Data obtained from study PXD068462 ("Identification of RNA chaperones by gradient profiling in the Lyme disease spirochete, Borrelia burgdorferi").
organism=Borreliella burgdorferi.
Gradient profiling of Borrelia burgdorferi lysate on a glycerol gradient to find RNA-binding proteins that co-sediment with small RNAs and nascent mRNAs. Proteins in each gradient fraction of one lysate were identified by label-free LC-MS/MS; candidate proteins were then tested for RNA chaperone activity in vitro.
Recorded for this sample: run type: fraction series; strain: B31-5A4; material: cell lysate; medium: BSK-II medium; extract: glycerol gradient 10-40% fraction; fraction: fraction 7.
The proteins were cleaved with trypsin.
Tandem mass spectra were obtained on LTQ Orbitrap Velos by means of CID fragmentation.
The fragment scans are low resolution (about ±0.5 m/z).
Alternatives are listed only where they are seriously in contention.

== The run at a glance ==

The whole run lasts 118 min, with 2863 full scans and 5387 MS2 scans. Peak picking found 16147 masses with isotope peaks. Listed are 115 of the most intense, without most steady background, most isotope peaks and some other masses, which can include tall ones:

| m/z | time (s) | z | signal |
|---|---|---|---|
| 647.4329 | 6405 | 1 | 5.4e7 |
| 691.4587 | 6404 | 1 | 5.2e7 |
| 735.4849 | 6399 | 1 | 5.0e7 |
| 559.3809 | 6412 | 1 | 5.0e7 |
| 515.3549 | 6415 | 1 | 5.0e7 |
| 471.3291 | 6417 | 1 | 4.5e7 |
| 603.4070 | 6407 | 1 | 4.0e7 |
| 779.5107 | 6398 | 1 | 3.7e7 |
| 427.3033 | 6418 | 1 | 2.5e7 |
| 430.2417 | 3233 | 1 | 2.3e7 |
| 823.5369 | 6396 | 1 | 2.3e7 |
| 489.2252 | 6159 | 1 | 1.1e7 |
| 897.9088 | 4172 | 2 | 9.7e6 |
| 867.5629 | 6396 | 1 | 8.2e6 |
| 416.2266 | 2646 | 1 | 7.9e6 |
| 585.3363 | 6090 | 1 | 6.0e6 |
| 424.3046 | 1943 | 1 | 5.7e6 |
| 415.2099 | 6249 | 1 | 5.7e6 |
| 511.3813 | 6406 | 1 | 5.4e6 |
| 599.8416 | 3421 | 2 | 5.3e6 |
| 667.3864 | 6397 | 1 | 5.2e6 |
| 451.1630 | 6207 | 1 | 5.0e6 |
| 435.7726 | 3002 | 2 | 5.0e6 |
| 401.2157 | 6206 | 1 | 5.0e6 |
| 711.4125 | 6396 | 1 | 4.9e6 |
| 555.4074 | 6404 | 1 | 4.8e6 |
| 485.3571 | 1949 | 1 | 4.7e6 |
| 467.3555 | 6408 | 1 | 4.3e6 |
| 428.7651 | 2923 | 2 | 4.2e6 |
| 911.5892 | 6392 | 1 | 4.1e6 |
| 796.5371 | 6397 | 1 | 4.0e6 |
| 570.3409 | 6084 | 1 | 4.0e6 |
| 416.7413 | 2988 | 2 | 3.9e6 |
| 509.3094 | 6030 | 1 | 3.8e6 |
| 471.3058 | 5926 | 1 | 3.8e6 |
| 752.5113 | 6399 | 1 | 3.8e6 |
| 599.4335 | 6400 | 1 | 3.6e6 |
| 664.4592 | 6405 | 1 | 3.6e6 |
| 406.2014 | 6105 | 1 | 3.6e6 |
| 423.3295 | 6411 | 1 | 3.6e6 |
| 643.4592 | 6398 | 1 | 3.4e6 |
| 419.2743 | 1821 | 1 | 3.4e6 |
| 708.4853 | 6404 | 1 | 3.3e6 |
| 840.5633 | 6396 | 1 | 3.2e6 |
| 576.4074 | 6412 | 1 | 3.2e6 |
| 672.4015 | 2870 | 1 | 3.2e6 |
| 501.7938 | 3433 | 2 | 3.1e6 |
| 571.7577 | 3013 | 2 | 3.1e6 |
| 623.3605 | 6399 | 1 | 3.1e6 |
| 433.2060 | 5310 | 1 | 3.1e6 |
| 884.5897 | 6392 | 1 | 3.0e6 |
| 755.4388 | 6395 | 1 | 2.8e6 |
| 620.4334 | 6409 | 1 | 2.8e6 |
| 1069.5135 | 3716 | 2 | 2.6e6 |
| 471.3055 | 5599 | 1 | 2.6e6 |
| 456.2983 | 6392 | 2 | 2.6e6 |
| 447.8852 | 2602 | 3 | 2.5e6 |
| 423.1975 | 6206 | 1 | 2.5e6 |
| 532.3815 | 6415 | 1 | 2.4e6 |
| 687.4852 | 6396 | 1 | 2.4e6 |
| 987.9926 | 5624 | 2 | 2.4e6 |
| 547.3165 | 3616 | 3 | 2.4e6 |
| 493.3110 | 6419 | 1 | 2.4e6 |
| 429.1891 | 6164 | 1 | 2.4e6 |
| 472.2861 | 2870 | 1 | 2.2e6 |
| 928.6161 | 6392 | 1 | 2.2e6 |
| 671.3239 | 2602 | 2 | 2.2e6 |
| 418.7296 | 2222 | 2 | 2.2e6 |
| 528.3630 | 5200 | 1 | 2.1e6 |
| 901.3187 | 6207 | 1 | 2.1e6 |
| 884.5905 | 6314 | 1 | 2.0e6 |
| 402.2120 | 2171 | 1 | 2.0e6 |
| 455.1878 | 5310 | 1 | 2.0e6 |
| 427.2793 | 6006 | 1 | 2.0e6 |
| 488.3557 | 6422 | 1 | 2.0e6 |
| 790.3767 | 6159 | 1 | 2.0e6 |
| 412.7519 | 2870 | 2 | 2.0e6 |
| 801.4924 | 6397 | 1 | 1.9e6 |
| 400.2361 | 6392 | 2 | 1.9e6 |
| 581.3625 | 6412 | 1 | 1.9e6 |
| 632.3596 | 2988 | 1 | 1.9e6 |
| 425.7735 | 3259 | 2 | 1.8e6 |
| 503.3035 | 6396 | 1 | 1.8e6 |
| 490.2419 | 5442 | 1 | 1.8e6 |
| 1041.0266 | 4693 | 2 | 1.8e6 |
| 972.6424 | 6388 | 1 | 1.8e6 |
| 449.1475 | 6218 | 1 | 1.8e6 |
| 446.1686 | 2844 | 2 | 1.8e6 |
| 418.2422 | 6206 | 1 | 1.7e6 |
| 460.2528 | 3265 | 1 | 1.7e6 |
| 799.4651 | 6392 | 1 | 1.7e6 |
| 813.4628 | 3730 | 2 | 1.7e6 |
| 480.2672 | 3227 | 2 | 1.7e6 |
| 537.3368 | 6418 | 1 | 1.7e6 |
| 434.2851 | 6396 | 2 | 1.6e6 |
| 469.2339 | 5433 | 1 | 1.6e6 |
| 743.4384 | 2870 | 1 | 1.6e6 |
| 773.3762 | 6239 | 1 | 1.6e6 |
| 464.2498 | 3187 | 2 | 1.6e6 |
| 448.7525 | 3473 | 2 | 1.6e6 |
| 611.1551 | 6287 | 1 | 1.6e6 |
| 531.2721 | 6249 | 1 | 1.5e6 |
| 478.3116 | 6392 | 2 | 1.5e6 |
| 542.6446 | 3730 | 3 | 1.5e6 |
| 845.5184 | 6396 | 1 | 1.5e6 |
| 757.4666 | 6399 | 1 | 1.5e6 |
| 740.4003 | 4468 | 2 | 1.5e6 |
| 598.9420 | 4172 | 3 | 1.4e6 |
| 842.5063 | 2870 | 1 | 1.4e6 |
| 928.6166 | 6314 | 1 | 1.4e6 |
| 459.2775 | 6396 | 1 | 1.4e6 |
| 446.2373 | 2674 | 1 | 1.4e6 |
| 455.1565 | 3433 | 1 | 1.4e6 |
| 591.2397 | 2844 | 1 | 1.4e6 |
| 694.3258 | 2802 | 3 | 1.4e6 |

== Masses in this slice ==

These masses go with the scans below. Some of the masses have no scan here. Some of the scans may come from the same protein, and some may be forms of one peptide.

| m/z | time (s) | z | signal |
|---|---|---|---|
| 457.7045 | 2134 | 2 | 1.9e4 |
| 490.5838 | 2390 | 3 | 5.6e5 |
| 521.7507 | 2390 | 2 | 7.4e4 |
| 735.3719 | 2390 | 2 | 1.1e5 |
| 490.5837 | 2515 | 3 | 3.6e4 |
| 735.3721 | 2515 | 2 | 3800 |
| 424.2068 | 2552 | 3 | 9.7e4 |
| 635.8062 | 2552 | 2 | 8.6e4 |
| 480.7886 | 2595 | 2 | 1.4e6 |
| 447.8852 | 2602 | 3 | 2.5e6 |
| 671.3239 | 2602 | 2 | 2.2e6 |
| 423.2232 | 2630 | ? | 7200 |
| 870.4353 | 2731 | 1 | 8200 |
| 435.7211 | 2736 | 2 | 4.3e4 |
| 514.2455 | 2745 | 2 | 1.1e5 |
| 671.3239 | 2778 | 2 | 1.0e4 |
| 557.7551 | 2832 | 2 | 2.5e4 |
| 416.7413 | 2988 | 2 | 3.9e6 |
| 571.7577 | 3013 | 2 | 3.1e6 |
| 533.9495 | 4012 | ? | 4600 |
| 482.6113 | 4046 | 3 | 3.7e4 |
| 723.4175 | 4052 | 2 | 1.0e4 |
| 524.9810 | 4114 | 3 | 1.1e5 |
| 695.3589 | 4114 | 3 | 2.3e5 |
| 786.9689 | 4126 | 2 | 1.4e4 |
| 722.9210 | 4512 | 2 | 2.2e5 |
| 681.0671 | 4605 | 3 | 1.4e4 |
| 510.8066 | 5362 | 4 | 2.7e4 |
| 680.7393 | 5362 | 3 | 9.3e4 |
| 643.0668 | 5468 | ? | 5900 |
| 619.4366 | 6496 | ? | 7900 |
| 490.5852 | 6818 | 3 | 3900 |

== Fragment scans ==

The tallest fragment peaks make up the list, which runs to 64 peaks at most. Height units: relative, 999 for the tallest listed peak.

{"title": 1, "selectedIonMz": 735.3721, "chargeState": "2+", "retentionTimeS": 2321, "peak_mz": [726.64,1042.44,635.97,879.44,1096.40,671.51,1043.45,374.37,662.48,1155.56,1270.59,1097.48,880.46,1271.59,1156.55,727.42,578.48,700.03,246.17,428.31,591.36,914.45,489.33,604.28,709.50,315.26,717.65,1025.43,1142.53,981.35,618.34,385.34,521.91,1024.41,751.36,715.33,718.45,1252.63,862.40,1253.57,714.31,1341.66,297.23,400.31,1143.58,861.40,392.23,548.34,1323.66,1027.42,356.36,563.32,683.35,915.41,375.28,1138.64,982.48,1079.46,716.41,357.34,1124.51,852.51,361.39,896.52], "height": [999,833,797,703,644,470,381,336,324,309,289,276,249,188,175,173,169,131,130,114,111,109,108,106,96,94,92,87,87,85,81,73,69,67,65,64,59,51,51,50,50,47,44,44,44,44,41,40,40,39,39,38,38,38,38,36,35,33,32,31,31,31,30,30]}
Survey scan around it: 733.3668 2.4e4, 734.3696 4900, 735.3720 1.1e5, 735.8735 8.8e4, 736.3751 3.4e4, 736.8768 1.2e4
What it could be: {"AKDIYFNEDARK": "99%"}
Protein: Chaperonin GroEL (groEL, P0C923)
Peak identities: 374.37 = y3 +ARK; 489.33 = y4 +D; 618.34 = y5 +E; 879.44 = y7 +FN; 1042.44 = y8 +Y; 521.91 = y8++; 1155.56 = y9 +I; 578.48 = y9++; 1270.59 = y10 +D; 635.97 = y10++; 700.03 = y11++ +K; 315.26 = b3 +AKD; 428.31 = b4 +I; 591.36 = b5 +Y; 852.51 = b7 +FN; 981.35 = b8 +E; 1096.40 = b9 +D; 1323.66 = b11 +AR; 662.48 = b11++; 356.36 = y3-H2O; 714.31 = y6-H2O; 715.33 = y6-NH3; 861.40 = y7-H2O; 862.40 = y7-NH3; 1024.41 = y8-H2O; 1025.43 = y8-NH3; 1138.64 = y9-NH3; 1252.63 = y10-H2O; 297.23 = b3-H2O; 1079.46 = b9-NH3; 400.31 = a4; 563.32 = a5; 726.64 = p-H2O++; 375.28 = y3 M+1; 716.41 = y6-NH3 M+1; 880.46 = y7 M+1; 982.48 = b8 M+1; 1043.45 = y8 M+1; 1097.48 = b9 M+1; 1156.55 = y9 M+1; 1271.59 = y10 M+1

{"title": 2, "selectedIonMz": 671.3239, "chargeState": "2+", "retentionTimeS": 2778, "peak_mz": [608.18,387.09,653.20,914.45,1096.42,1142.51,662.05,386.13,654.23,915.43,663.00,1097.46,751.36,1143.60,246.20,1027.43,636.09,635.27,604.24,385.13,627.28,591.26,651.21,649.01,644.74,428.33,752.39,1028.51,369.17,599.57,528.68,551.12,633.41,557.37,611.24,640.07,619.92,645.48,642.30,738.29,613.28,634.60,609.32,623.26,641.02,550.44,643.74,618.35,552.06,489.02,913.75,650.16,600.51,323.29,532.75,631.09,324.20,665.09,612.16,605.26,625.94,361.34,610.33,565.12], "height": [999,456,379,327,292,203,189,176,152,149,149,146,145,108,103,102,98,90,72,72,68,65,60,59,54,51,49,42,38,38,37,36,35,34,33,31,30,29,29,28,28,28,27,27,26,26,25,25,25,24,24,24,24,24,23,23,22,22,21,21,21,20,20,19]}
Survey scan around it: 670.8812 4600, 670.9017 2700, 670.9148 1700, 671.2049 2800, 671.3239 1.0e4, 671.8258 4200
Relative to scan 1, the neutral mass is about 128.10 Da lighter. Recurring here: scan 1's b4, b5 and b9. Moved by the same mass: scan 1's y3 to 246.20 (y2 here), y7 to 751.36 (y6 here), y8 to 914.45 (y7 here), y9 to 1027.43 (y8 here), y10 to 1142.51 (y9 here).
What it could be: {"AKDIYFNEDAR": "99%"}
Protein: Chaperonin GroEL (groEL, P0C923)
Peak identities: 246.20 = y2 +AR; 604.24 = y5 +NED; 751.36 = y6 +F; 914.45 = y7 +Y; 1027.43 = y8 +I; 1142.51 = y9 +D; 636.09 = y10++ +K; 428.33 = b4; 591.26 = b5 +Y; 738.29 = b6 +F; 1096.42 = b9 +NED; 605.26 = y5 M+1; 752.39 = y6 M+1; 915.43 = y7 M+1; 1028.51 = y8 M+1; 1097.46 = b9 M+1; 1143.60 = y9 M+1

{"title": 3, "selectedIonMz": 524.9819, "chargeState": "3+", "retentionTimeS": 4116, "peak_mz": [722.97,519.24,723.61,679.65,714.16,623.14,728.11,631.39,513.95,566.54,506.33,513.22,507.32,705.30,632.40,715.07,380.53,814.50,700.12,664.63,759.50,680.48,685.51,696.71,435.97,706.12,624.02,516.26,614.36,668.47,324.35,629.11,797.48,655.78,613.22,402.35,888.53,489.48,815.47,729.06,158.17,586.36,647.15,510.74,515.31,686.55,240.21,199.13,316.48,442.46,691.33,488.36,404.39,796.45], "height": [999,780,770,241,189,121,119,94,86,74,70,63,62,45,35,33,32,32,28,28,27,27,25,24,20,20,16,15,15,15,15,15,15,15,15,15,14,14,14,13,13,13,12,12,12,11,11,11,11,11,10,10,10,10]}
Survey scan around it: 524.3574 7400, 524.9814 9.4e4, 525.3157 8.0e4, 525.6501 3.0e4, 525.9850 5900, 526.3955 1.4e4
What it could be: {"KSLLSGVEKLSNAVK": "99%"}
Protein: Chaperonin GroEL (groEL, P0C923)
Peak identities: 631.39 = y6; 759.50 = y7 +K; 380.53 = y7++; 566.54 = y11++; 623.14 = y12++ +L; 679.65 = y13++ +L; 722.97 = y14++ +S; 685.51 = b7; 814.50 = b8 +E; 664.63 = b13++; 513.95 = y10-H2O++; 714.16 = b14++ or y14-H2O++; 519.24 = p-H2O+++; 632.40 = y6 M+1; 686.55 = b7 M+1; 815.47 = b8 M+1

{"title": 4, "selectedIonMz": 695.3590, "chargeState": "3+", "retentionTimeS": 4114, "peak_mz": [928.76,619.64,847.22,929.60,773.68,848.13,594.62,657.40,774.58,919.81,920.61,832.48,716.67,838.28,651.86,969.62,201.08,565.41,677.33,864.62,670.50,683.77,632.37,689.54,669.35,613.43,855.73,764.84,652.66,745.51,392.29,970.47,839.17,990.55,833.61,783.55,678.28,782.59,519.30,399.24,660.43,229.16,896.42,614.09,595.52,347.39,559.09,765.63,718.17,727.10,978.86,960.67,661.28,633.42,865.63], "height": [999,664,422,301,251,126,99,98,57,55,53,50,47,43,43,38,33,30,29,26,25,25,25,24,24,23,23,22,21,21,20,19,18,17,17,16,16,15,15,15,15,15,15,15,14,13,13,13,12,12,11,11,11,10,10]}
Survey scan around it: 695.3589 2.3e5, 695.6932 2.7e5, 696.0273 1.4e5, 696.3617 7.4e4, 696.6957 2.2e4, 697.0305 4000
What it could be: {"DIYFNEDARKSLLSGVEK": "99%"}
Protein: Chaperonin GroEL (groEL, P0C923)
Peak identities: 632.37 = y6; 745.51 = y7 +L; 832.48 = y8 +S; 594.62 = y11++ +ARK; 651.86 = y12++ +D; 716.67 = y13++ +E; 773.68 = y14++ +N; 847.22 = y15++ +F; 928.76 = y16++ +Y; 619.64 = y16+++; 657.40 = y17+++ +I; 670.50 = b11++; 855.73 = b15++; 969.62 = b17++ +VE; 201.08 = a2; 689.54 = p-H2O+++; 633.42 = y6 M+1; 833.61 = y8 M+1

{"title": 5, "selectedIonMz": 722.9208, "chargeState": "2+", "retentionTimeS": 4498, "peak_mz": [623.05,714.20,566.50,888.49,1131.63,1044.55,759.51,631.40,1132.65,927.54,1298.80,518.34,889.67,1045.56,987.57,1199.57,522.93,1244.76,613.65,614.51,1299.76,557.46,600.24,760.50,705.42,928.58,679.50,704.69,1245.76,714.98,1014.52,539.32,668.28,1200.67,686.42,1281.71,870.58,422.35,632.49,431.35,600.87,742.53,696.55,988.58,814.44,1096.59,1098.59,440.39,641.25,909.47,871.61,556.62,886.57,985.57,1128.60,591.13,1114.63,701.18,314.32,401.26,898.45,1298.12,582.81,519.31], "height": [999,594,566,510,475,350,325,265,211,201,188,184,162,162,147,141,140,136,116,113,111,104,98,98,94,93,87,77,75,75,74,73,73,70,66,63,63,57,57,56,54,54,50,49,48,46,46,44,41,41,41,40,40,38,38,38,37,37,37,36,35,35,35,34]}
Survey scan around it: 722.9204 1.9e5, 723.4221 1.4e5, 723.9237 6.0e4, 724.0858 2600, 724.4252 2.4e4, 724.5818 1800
Relative to scan 3, the neutral mass is about 128.10 Da lighter. Recurring here: that scan's y6, y7, y11++, y12++ and y13++. Shifted by that mass, divided by the ion's charge: scan 3's b8 to 686.42 (b7 here), b13++ to 600.24 (b12++ here).
What it could be: {"SLLSGVEKLSNAVK": "99%"}
Protein: Chaperonin GroEL (groEL, P0C923)
Peak identities: 431.35 = y4; 518.34 = y5 +S; 631.40 = y6 +L; 759.51 = y7 +K; 888.49 = y8 +E; 987.57 = y9 +V; 1044.55 = y10 +G; 522.93 = y10++; 1131.63 = y11 +S; 566.50 = y11++; 1244.76 = y12 +L; 623.05 = y12++; 679.50 = y13++ +L; 314.32 = b3 +SLL; 401.26 = b4 +S; 686.42 = b7 +GVE; 814.44 = b8 +K; 927.54 = b9 +L; 1014.52 = b10 +S; 1128.60 = b11 +N; 1199.57 = b12 +A; 600.24 = b12++; 1298.80 = b13 +V; 742.53 = y7-NH3; 870.58 = y8-H2O; 1114.63 = y11-NH3; 440.39 = b5-H2O; 539.32 = b6-H2O; 668.28 = b7-H2O; 909.47 = b9-H2O; 1281.71 = b13-NH3; 557.46 = b6 or y11-H2O++; 714.20 = p-H2O++; 519.31 = y5 M+1; 632.49 = y6 M+1; 760.50 = y7 M+1; 871.61 = y8-H2O M+1; 889.67 = y8 M+1; 928.58 = b9 M+1; 988.58 = y9 M+1; 1045.56 = y10 M+1; 1132.65 = y11 M+1; 1200.67 = b12 M+1; 1245.76 = y12 M+1; 1299.76 = b13 M+1

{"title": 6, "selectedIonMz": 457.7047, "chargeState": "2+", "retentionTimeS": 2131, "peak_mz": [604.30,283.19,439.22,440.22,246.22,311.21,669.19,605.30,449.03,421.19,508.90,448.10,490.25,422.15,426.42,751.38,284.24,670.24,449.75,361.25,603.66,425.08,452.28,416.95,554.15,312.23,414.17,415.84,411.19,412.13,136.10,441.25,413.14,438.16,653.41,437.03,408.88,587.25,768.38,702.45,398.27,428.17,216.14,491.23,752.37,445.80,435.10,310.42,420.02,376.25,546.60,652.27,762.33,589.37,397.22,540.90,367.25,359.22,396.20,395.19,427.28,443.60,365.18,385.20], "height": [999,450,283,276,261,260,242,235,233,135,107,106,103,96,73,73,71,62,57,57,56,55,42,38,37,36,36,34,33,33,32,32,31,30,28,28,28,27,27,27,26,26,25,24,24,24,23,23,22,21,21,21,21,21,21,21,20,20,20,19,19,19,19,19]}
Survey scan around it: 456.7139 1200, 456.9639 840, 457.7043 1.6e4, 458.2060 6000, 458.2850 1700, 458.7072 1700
Relative to scan 2, the neutral mass is about 427.24 Da lighter. Recurring here: that scan's y2, y5 and y6. Moved by the same mass: scan 2's b6 to 311.21 (b2 here), b9 to 669.19 (b5 here).
What it could be: {"YFNEDAR": "98%"}
Protein: Chaperonin GroEL (groEL, P0C923)
Peak identities: 246.22 = y2 +AR; 361.25 = y3 +D; 490.25 = y4 +E; 604.30 = y5 +N; 751.38 = y6 +F; 311.21 = b2 +YF; 554.15 = b4 +NE; 669.19 = b5 +D; 587.25 = y5-NH3; 652.27 = b5-NH3; 283.19 = a2; 397.22 = a3; 449.03 = p-H2O++; 491.23 = y4 M+1; 605.30 = y5 M+1; 670.24 = b5 M+1; 752.37 = y6 M+1

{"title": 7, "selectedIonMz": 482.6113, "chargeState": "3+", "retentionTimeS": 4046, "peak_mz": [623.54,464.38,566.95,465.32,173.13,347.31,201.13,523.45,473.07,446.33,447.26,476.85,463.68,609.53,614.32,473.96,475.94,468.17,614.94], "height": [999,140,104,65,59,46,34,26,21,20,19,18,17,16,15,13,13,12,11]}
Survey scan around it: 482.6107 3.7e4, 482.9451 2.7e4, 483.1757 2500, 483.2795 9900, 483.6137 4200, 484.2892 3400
What it could be: {"SLLSGVEKLSN(deam)AVK": "80%"}
Protein: Chaperonin GroEL (groEL, P0C923), if the peptide is right
Peak identities: 523.45 = y10++; 566.95 = y11++ +S; 623.54 = y12++ +L; 201.13 = b2 +SL; 464.38 = b9++; 173.13 = a2

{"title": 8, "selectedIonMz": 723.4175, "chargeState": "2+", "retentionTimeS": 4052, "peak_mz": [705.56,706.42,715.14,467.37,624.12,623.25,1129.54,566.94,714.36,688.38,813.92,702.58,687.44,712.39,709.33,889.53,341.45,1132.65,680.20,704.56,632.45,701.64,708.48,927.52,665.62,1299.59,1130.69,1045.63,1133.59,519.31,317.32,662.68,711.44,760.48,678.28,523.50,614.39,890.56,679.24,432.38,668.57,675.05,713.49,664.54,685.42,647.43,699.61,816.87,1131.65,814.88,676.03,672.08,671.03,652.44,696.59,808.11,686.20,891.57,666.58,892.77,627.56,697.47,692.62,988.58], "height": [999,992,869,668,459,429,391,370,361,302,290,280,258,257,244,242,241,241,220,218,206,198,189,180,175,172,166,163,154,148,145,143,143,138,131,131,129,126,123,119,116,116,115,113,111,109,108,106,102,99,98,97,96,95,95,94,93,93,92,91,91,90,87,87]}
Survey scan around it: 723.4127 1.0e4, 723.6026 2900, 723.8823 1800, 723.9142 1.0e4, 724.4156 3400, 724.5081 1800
Against scan 5, the neutral mass is about 0.99 Da heavier. The peaks in common include that scan's b9, y11++ and y12++.
What it could be: {"SLLSGVEKLSN(deam)AVK": "99%"}
Protein: Chaperonin GroEL (groEL, P0C923)
Peak identities: 317.32 = y3 +AVK; 432.38 = y4 +N(deam); 519.31 = y5 +S; 632.45 = y6 +L; 760.48 = y7 +K; 889.53 = y8 +E; 988.58 = y9 +V; 1045.63 = y10 +G; 523.50 = y10++; 1132.65 = y11 +S; 566.94 = y11++; 623.25 = y12++ +L; 680.20 = y13++ +L; 927.52 = b9; 1129.54 = b11 +SN(deam); 1299.59 = b13 +AV; 614.39 = y6-H2O or y12-H2O++; 714.36 = p-H2O++; 890.56 = y8 M+1; 1130.69 = b11 M+1; 1133.59 = y11 M+1

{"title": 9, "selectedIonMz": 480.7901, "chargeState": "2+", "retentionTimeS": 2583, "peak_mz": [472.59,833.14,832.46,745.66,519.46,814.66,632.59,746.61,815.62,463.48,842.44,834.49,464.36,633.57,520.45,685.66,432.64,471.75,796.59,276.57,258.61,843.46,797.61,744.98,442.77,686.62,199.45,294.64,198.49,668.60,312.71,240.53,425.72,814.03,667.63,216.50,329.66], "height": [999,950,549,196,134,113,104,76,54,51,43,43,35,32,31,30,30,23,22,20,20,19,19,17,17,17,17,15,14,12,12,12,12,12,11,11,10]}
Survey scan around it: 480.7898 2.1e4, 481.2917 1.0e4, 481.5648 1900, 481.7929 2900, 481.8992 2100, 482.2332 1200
Against scan 4, the neutral mass is about 1123.49 Da lighter. Shared peaks include that scan's y6, y7 and y8.
What it could be: {"KSLLSGVEK": "99%"}
Protein: Chaperonin GroEL (groEL, P0C923)
Peak identities: 432.64 = y4; 519.46 = y5 +S; 632.59 = y6 +L; 745.66 = y7 +L; 832.46 = y8 +S; 685.66 = b7; 814.66 = b8 +E; 796.59 = b8-H2O; 520.45 = y5 M+1; 633.57 = y6 M+1; 686.62 = b7 M+1; 746.61 = y7 M+1

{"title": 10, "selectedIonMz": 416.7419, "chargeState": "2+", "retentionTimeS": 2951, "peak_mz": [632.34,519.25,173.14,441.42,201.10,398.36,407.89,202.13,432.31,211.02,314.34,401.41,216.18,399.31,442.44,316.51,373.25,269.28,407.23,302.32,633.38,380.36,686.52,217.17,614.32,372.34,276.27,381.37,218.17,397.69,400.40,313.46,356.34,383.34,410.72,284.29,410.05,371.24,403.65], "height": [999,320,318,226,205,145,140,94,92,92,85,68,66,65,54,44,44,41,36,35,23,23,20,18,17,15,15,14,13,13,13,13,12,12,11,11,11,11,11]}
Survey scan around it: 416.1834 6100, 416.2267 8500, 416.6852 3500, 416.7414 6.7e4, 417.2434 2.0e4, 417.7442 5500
Against scan 9, the neutral mass is about 128.10 Da lighter. Shared peaks include that scan's y4, y5 and y6.
What it could be: {"SLLSGVEK": "99%"}
Protein: Chaperonin GroEL (groEL, P0C923)
Peak identities: 432.31 = y4; 519.25 = y5 +S; 632.34 = y6 +L; 201.10 = b2 +SL; 314.34 = b3 +L; 401.41 = b4 +S; 173.14 = a2; 407.89 = p-H2O++; 633.38 = y6 M+1

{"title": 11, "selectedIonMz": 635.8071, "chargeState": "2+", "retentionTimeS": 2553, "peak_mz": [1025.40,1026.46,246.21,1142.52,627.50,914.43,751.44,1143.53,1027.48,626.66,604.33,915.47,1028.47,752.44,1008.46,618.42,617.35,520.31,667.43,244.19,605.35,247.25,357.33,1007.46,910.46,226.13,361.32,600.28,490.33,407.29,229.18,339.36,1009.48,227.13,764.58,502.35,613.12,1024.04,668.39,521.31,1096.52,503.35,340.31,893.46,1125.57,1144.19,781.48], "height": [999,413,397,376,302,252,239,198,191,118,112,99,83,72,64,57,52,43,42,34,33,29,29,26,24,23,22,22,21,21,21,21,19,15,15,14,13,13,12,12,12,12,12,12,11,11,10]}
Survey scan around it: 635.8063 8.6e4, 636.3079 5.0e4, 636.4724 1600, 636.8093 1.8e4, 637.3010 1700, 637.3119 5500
Relative to scan 2, this peptide measures about 71.03 Da lighter. The peaks in common include scan 2's y2, y5, y6, y7, y8 and y9. Shifted by that mass: that scan's b4 to 357.33 (b3 here), b5 to 520.31 (b4 here), b6 to 667.43 (b5 here), b9 to 1025.40 (b8 here).
What it could be: {"KDIYFNEDAR": "99%"}
Protein: Chaperonin GroEL (groEL, P0C923)
Peak identities: 246.21 = y2 +AR; 361.32 = y3 +D; 490.33 = y4 +E; 604.33 = y5 +N; 751.44 = y6 +F; 914.43 = y7 +Y; 1027.48 = y8 +I; 1142.52 = y9 +D; 244.19 = b2 +KD; 357.33 = b3 +I; 520.31 = b4 +Y; 667.43 = b5 +F; 781.48 = b6 +N; 910.46 = b7 +E; 1025.40 = b8 +D; 1096.52 = b9 +A; 229.18 = y2-NH3; 226.13 = b2-H2O; 339.36 = b3-H2O; 502.35 = b4-H2O; 893.46 = b7-NH3; 1007.46 = b8-H2O; 1008.46 = b8-NH3; 626.66 = p-H2O++; 521.31 = b4 M+1; 605.35 = y5 M+1; 668.39 = b5 M+1; 752.44 = y6 M+1; 915.47 = y7 M+1; 1026.46 = b8 M+1; 1028.47 = y8 M+1; 1143.53 = y9 M+1

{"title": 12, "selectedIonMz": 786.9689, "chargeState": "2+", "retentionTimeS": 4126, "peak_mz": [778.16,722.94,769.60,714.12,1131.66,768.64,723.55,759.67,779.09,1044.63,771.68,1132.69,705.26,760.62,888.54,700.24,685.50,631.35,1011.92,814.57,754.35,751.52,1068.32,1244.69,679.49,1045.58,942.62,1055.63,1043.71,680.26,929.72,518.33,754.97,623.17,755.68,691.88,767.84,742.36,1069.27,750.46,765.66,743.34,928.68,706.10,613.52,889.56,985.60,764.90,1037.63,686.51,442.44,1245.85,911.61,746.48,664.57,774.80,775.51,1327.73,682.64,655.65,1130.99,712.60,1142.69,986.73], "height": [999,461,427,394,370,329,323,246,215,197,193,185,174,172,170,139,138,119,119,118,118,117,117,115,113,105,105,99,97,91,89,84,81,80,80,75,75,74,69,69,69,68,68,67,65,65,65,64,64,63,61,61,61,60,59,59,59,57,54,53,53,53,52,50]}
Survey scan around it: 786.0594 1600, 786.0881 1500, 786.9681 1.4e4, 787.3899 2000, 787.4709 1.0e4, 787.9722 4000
Same neutral mass as scan 3, in a different charge state and at about the same time. Shared peaks include scan 3's b7, b8, y6, y7, y12++, y13++ and y14++.
What it could be: {"KSLLSGVEKLSNAVK": "99%"}
Protein: Chaperonin GroEL (groEL, P0C923)
Peak identities: 518.33 = y5; 631.35 = y6 +L; 759.67 = y7 +K; 888.54 = y8 +E; 1044.63 = y10 +GV; 1131.66 = y11 +S; 1244.69 = y12 +L; 623.17 = y12++; 679.49 = y13++ +L; 722.94 = y14++ +S; 442.44 = b4; 685.50 = b7 +SGV; 814.57 = b8 +E; 942.62 = b9 +K; 1055.63 = b10 +L; 1142.69 = b11 +S; 1327.73 = b13 +NA; 613.52 = y6-H2O; 1037.63 = b10-H2O; 714.12 = b14++ or y14-H2O++; 778.16 = p-H2O++; 686.51 = b7 M+1; 889.56 = y8 M+1; 1045.58 = y10 M+1; 1132.69 = y11 M+1; 1245.85 = y12 M+1

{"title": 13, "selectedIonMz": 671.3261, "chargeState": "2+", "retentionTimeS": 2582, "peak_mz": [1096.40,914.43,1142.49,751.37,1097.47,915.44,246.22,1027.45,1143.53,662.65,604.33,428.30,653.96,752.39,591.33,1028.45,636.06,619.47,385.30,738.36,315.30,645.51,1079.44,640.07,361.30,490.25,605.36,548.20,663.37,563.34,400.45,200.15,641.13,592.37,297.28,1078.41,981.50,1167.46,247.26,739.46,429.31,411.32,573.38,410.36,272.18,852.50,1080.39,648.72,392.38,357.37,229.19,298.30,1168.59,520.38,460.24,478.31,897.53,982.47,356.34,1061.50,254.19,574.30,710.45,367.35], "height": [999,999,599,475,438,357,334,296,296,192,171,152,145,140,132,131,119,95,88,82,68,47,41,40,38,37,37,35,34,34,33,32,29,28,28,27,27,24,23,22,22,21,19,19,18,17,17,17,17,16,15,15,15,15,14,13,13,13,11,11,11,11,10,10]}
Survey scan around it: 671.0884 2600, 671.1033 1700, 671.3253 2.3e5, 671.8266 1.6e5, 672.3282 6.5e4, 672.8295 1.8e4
Same precursor as scan 2, but 3 min earlier. The peaks in common include scan 2's b9, y2, y5, y6, y7, y8, y9 and y10++.
What it could be: {"AKDIYFNEDAR": "99%"}
Protein: Chaperonin GroEL (groEL, P0C923)
Peak identities: 246.22 = y2 +AR; 361.30 = y3 +D; 490.25 = y4 +E; 604.33 = y5 +N; 751.37 = y6 +F; 914.43 = y7 +Y; 1027.45 = y8 +I; 1142.49 = y9 +D; 636.06 = y10++ +K; 200.15 = b2 +AK; 315.30 = b3 +D; 428.30 = b4 +I; 591.33 = b5 +Y; 738.36 = b6 +F; 852.50 = b7 +N; 981.50 = b8 +E; 1096.40 = b9 +D; 1167.46 = b10 +A; 297.28 = b3-H2O; 411.32 = b4-NH3; 573.38 = b5-H2O; 1078.41 = b9-H2O; 1079.44 = b9-NH3; 662.65 = p-H2O++; 429.31 = b4 M+1; 592.37 = b5 M+1; 605.36 = y5 M+1; 739.46 = b6 M+1; 752.39 = y6 M+1; 915.44 = y7 M+1; 982.47 = b8 M+1; 1028.45 = y8 M+1; 1080.39 = b9-NH3 M+1; 1097.47 = b9 M+1; 1143.53 = y9 M+1; 1168.59 = b10 M+1

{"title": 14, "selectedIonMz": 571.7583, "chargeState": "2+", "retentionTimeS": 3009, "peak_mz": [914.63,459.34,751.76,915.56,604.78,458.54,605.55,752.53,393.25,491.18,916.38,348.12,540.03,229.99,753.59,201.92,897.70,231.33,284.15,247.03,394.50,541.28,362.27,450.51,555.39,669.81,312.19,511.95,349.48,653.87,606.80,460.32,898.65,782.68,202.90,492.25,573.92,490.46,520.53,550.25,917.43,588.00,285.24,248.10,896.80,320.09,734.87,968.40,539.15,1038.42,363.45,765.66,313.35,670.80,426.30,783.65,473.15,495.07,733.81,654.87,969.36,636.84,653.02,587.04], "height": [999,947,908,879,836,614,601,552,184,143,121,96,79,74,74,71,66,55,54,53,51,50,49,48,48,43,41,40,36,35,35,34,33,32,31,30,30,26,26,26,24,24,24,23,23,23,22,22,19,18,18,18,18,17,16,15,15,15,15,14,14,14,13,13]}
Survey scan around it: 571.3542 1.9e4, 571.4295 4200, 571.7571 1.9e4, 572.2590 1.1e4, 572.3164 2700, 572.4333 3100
Relative to scan 11, the neutral mass is about 128.10 Da lighter. Recurring here: that scan's y4, y6 and y7. Shifted by that mass: scan 11's b7 to 782.68 (b6 here).
What it could be: {"DIYFNEDAR": "95%"}
Protein: Chaperonin GroEL (groEL, P0C923)
Peak identities: 490.46 = y4; 751.76 = y6 +FN; 914.63 = y7 +Y; 782.68 = b6; 783.65 = b6 M+1

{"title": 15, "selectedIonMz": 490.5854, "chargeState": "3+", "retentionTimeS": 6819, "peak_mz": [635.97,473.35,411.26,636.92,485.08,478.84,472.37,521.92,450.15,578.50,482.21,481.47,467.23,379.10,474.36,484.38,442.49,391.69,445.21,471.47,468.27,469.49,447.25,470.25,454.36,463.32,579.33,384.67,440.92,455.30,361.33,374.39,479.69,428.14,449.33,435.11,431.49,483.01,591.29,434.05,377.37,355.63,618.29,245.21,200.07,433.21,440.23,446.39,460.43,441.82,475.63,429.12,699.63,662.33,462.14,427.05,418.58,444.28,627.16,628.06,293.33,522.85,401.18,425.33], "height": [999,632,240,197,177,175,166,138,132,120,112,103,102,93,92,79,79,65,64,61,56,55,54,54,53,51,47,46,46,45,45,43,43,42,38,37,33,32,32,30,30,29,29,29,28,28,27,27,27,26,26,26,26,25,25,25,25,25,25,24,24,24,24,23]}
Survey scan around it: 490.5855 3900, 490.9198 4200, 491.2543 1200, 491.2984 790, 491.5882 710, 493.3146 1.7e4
Same neutral mass as scan 1, at another charge, but 75 min later. Recurring here: that scan's b5, y3, y5, y8++, y9++ and y10++.
What it could be: {"AKDIYFNEDARK": "99%"}
Protein: Chaperonin GroEL (groEL, P0C923)
Peak identities: 374.39 = y3 +ARK; 618.29 = y5 +ED; 521.92 = y8++ +YFN; 578.50 = y9++ +I; 635.97 = y10++ +D; 467.23 = y11+++ +K; 200.07 = b2 +AK; 591.29 = b5 +DIY; 472.37 = y4-NH3; 411.26 = b4-NH3; 482.21 = b8-H2O++

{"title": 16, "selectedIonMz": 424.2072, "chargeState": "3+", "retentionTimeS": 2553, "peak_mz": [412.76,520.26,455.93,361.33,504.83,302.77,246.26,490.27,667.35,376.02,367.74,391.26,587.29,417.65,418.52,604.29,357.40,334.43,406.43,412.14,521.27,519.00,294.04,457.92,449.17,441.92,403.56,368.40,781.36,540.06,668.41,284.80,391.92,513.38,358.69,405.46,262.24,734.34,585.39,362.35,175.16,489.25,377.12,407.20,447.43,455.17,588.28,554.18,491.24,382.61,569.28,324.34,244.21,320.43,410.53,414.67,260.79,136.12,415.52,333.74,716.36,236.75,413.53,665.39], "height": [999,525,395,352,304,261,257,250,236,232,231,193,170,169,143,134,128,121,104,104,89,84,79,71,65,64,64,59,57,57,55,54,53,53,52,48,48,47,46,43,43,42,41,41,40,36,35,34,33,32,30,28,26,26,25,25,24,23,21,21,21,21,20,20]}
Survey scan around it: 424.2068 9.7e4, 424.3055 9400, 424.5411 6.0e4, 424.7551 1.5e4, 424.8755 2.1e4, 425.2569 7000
The same neutral mass as scan 11, in a different charge state and at about the same time. The peaks in common include that scan's b3, b4, b5, b6, y2, y3, y4 and y5.
What it could be: {"KDIYFNEDAR": "99%"}
Protein: Chaperonin GroEL (groEL, P0C923)
Peak identities: 175.16 = y1 +R; 246.26 = y2 +A; 361.33 = y3 +D; 490.27 = y4 +E; 604.29 = y5 +N; 302.77 = y5++; 376.02 = y6++ +F; 457.92 = y7++ +Y; 244.21 = b2 +KD; 357.40 = b3 +I; 520.26 = b4 +Y; 667.35 = b5 +F; 334.43 = b5++; 781.36 = b6 +N; 391.26 = b6++; 455.93 = b7++ +E; 513.38 = b8++ +D; 587.29 = y5-NH3; 136.12 = Imm-Y; 362.35 = y3 M+1; 491.24 = y4 M+1; 521.27 = b4 M+1; 588.28 = y5-NH3 M+1; 668.41 = b5 M+1

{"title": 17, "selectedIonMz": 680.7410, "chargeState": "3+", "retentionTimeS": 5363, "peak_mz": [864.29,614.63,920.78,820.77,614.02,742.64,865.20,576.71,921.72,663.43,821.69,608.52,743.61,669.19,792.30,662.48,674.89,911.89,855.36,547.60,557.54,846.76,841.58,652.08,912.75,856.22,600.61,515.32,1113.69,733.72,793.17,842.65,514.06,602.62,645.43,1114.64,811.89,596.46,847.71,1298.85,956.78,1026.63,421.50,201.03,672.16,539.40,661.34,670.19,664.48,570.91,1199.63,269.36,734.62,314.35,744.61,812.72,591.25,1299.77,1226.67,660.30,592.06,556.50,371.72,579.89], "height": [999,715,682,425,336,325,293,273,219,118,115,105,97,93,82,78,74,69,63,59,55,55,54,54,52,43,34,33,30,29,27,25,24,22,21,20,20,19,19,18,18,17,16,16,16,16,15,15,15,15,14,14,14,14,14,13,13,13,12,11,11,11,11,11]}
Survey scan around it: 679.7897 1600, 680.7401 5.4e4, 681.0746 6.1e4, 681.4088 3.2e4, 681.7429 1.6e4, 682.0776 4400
Relative to scan 5, the neutral mass is about 595.37 Da heavier. Shared peaks include that scan's b12++. Moved by the same mass, divided by the ion's charge: that scan's y5 to 1113.69 (y11 here), y10++ to 820.77 (y16++ here), y11++ to 864.29 (y17++ here), y12++ to 920.78 (y18++ here).
What it could be: {"SLLSGVEKLSNAVKVTLGPK": "99%"}
Protein: Chaperonin GroEL (groEL, P0C923)
Peak identities: 515.32 = y5; 614.63 = y6 +V; 742.64 = y7 +K; 841.58 = y8 +V; 514.06 = y10++ +NA; 1113.69 = y11 +S; 614.02 = y12++ +L; 792.30 = y15++ +VEK; 820.77 = y16++ +G; 547.60 = y16+++; 864.29 = y17++ +S; 576.71 = y17+++; 920.78 = y18++ +L; 652.08 = y19+++ +L; 600.61 = b12++; 669.19 = y13-H2O++; 733.72 = y14-H2O++; 855.36 = y17-H2O++; 911.89 = y18-H2O++; 608.52 = y18-H2O+++ or y18-NH3+++; 674.89 = p-H2O+++; 743.61 = y7 M+1; 842.65 = y8 M+1; 1114.64 = y11 M+1

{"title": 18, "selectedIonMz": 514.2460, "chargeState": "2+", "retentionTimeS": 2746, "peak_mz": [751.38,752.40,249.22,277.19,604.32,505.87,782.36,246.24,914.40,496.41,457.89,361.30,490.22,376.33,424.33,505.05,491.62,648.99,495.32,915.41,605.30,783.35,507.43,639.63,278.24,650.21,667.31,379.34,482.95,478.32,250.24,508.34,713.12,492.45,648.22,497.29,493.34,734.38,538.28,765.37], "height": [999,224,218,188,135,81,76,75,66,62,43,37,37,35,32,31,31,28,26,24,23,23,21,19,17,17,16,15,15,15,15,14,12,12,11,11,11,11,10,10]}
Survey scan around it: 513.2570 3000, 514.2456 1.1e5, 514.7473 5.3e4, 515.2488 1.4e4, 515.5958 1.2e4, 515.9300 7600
Relative to scan 6, the neutral mass is about 113.08 Da heavier. Recurring here: that scan's y2, y3, y4, y5 and y6. Shifted by that mass: that scan's b2 to 424.33 (b3 here), b4 to 667.31 (b5 here), b5 to 782.36 (b6 here).
What it could be: {"IYFNEDAR": "99%"}
Protein: Chaperonin GroEL (groEL, P0C923)
Peak identities: 246.24 = y2 +AR; 361.30 = y3 +D; 490.22 = y4 +E; 604.32 = y5 +N; 751.38 = y6 +F; 376.33 = y6++; 914.40 = y7 +Y; 457.89 = y7++; 277.19 = b2 +IY; 424.33 = b3 +F; 538.28 = b4 +N; 667.31 = b5 +E; 782.36 = b6 +D; 249.22 = a2; 605.30 = y5 M+1; 752.40 = y6 M+1; 783.35 = b6 M+1; 915.41 = y7 M+1

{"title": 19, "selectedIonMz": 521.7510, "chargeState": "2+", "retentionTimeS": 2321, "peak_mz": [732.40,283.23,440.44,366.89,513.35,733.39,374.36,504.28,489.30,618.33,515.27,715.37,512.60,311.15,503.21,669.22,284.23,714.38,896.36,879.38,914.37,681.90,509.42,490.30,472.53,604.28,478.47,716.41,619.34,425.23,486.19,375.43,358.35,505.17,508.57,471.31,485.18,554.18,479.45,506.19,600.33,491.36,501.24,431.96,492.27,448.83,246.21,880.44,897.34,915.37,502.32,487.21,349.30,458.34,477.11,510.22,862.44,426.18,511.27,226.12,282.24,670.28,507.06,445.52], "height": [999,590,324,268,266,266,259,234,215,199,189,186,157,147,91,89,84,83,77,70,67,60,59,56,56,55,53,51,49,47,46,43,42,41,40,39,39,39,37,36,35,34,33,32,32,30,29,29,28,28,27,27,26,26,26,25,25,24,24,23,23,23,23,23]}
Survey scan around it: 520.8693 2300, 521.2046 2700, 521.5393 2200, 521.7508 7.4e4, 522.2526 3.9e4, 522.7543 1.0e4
Relative to scan 6, the neutral mass is about 128.09 Da heavier. Recurring here: that scan's b2, b4 and b5. Moved by the same mass: scan 6's y2 to 374.36 (y3 here), y3 to 489.30 (y4 here), y4 to 618.33 (y5 here), y5 to 732.40 (y6 here).
What it could be: {"YFNEDARK": "99%"}
Protein: Chaperonin GroEL (groEL, P0C923)
Peak identities: 374.36 = y3 +ARK; 489.30 = y4 +D; 618.33 = y5 +E; 732.40 = y6 +N; 366.89 = y6++; 440.44 = y7++ +F; 311.15 = b2 +YF; 425.23 = b3 +N; 554.18 = b4 +E; 669.22 = b5 +D; 896.36 = b7 +AR; 471.31 = y4-H2O; 600.33 = y5-H2O; 714.38 = y6-H2O; 715.37 = y6-NH3; 862.44 = y7-NH3; 283.23 = a2; 512.60 = p-H2O++; 375.43 = y3 M+1; 490.30 = y4 M+1; 619.34 = y5 M+1; 670.28 = b5 M+1; 716.41 = y6-NH3 M+1; 733.39 = y6 M+1; 897.34 = b7 M+1

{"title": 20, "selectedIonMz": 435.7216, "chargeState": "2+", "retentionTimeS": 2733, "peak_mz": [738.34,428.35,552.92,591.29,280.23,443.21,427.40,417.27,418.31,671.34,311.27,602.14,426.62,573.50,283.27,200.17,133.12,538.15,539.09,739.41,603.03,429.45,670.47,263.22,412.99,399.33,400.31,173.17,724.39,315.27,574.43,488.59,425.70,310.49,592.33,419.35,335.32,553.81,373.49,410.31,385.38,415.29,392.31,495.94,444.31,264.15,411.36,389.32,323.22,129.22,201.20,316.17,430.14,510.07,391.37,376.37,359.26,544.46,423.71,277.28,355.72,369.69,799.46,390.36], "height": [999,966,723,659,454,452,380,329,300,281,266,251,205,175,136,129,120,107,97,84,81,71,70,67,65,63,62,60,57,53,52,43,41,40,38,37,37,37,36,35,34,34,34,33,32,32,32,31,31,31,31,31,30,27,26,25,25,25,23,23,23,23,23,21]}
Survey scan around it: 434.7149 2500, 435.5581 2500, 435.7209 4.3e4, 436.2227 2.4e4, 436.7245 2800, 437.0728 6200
Relative to scan 2, the neutral mass is about 471.20 Da lighter. The peaks in common include scan 2's b4, b5 and b6. Shifted by that mass: that scan's y5 to 133.12 (y1 here), y6 to 280.23 (y2 here), y7 to 443.21 (y3 here), y9 to 671.34 (y5 here).
What it could be: {"AKDIYFN": "99%"}
Protein: Chaperonin GroEL (groEL, P0C923)
Peak identities: 133.12 = y1 +N; 280.23 = y2 +F; 443.21 = y3 +Y; 671.34 = y5 +DI; 799.46 = y6 +K; 200.17 = b2 +AK; 315.27 = b3 +D; 428.35 = b4 +I; 591.29 = b5 +Y; 738.34 = b6 +F; 263.22 = y2-NH3; 410.31 = b4-H2O; 426.62 = p-H2O++; 429.45 = b4 M+1; 444.31 = y3 M+1; 592.33 = b5 M+1; 739.41 = b6 M+1

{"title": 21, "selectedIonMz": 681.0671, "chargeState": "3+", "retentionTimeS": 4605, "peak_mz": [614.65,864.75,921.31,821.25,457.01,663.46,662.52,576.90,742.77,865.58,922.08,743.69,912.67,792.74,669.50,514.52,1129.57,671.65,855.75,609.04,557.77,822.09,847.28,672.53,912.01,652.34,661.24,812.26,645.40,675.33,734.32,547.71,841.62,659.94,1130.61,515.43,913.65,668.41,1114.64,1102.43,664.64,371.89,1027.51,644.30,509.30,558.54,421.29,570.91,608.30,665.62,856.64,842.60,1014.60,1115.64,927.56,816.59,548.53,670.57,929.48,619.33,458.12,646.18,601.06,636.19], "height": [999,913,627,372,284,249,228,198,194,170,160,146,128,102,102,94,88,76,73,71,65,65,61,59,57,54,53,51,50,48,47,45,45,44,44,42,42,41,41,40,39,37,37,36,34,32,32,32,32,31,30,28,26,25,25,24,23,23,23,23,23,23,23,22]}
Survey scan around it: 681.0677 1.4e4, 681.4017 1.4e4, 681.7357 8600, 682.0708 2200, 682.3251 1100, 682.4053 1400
Against scan 17, this peptide measures about 0.98 Da heavier. The peaks in common include scan 17's b12++, y7, y8, y10++, y15++, y16++, y17++ and y17+++.
What it could be: {"SLLSGVEKLSN(deam)AVKVTLGPK": "98%"}
Protein: Chaperonin GroEL (groEL, P0C923)
Peak identities: 742.77 = y7; 841.62 = y8 +V; 912.67 = y9 +A; 457.01 = y9++; 514.52 = y10++ +N(deam); 792.74 = y15++; 821.25 = y16++ +G; 864.75 = y17++ +S; 576.90 = y17+++; 921.31 = y18++ +L; 601.06 = b12++; 614.65 = y6 or y12++; 842.60 = y8 M+1; 913.65 = y9 M+1

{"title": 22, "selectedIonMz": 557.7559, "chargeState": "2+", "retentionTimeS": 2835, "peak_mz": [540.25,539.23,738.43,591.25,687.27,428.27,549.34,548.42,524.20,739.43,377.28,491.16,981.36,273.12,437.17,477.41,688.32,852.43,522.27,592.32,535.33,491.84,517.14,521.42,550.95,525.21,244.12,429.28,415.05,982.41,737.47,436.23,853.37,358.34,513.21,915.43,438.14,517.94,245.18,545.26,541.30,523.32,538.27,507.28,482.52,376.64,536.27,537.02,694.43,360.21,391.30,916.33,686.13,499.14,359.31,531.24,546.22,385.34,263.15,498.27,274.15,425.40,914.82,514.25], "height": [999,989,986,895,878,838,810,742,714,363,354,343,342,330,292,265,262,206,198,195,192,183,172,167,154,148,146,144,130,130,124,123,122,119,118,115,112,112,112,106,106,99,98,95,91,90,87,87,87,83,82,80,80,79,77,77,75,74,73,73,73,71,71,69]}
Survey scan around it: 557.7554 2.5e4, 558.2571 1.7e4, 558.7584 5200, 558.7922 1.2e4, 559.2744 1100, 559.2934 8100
Compared with scan 2, the neutral mass is about 227.14 Da lighter. Recurring here: that scan's b4, b5 and b6. Moved by the same mass, divided by the ion's charge: scan 2's y5 to 377.28 (y3 here), y6 to 524.20 (y4 here), y7 to 687.27 (y5 here), y9 to 915.43 (y7 here), y10++ to 522.27 (y8++ here).
What it could be: {"AKDIYFNED": "99%"}
Protein: Chaperonin GroEL (groEL, P0C923)
Peak identities: 263.15 = y2 +ED; 377.28 = y3 +N; 524.20 = y4 +F; 687.27 = y5 +Y; 915.43 = y7 +DI; 522.27 = y8++ +K; 428.27 = b4; 591.25 = b5 +Y; 738.43 = b6 +F; 852.43 = b7 +N; 981.36 = b8 +E; 548.42 = p-H2O++; 429.28 = b4 M+1; 525.21 = y4 M+1; 592.32 = b5 M+1; 688.32 = y5 M+1; 739.43 = b6 M+1; 853.37 = b7 M+1; 916.33 = y7 M+1; 982.41 = b8 M+1

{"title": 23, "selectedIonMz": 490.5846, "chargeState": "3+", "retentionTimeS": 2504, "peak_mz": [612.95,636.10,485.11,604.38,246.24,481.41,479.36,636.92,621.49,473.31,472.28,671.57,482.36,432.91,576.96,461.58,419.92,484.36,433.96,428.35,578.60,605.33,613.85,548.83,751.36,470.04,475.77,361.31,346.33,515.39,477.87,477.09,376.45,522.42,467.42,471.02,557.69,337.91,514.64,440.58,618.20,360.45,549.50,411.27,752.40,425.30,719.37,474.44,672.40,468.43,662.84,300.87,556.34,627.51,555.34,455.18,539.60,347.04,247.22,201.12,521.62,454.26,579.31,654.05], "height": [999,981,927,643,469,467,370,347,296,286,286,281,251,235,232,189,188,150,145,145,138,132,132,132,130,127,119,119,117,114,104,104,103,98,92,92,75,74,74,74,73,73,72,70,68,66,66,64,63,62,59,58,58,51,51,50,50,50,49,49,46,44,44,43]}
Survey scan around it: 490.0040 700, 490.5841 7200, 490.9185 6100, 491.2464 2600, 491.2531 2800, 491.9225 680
The same neutral mass as scan 1, at another charge, but 3 min later. Recurring here: scan 1's b4, y5, y9++ and y10++.
What it could be: {"AKDIYFNEDARK": "95%"}
Protein: Chaperonin GroEL (groEL, P0C923)
Peak identities: 618.20 = y5; 578.60 = y9++; 636.10 = y10++ +D; 428.35 = b4; 548.83 = b9++; 472.28 = y4-NH3; 411.27 = b4-NH3

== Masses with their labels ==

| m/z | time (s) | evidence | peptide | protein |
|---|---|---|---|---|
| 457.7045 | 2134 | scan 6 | YFNEDAR | groEL |
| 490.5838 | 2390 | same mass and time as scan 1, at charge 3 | AKDIYFNEDARK | groEL |
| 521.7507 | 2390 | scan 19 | YFNEDARK | groEL |
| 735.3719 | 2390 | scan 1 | AKDIYFNEDARK | groEL |
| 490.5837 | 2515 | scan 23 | AKDIYFNEDARK | groEL |
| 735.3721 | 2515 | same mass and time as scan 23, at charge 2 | AKDIYFNEDARK | groEL |
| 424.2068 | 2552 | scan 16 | KDIYFNEDAR | groEL |
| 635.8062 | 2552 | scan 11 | KDIYFNEDAR | groEL |
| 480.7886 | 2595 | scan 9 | KSLLSGVEK | groEL |
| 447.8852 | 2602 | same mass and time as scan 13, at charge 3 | AKDIYFNEDAR | groEL |
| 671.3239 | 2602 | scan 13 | AKDIYFNEDAR | groEL |
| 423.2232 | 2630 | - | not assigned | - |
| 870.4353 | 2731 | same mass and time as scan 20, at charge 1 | AKDIYFN | groEL |
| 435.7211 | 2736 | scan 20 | AKDIYFN | groEL |
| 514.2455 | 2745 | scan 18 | IYFNEDAR | groEL |
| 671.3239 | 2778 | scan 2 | AKDIYFNEDAR | groEL |
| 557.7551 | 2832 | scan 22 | AKDIYFNED | groEL |
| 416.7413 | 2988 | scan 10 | SLLSGVEK | groEL |
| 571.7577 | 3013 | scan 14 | DIYFNEDAR | groEL |
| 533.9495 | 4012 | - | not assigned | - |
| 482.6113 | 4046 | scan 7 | SLLSGVEKLSN(deam)AVK (uncertain) | groEL, if the peptide is right |
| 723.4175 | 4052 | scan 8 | SLLSGVEKLSN(deam)AVK | groEL |
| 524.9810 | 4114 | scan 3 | KSLLSGVEKLSNAVK | groEL |
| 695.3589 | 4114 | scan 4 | DIYFNEDARKSLLSGVEK | groEL |
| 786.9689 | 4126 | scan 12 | KSLLSGVEKLSNAVK | groEL |
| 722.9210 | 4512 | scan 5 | SLLSGVEKLSNAVK | groEL |
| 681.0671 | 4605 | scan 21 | SLLSGVEKLSN(deam)AVKVTLGPK | groEL |
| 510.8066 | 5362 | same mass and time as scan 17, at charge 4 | SLLSGVEKLSNAVKVTLGPK | groEL |
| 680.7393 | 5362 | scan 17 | SLLSGVEKLSNAVKVTLGPK | groEL |
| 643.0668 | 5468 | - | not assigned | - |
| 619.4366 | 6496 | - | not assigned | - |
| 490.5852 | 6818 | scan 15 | AKDIYFNEDARK | groEL |

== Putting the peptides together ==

- Scans 1, 2, 3, 4, 5, 6, 8, 9, 10, 11, 12, 13, 14, 15, 16, 17, 18, 19, 20, 21, 22 and 23: 15 peptides of Chaperonin GroEL (groEL, P0C923). These scans cover residues 2-33 of its 545 residues. Scan 7 may belong here too.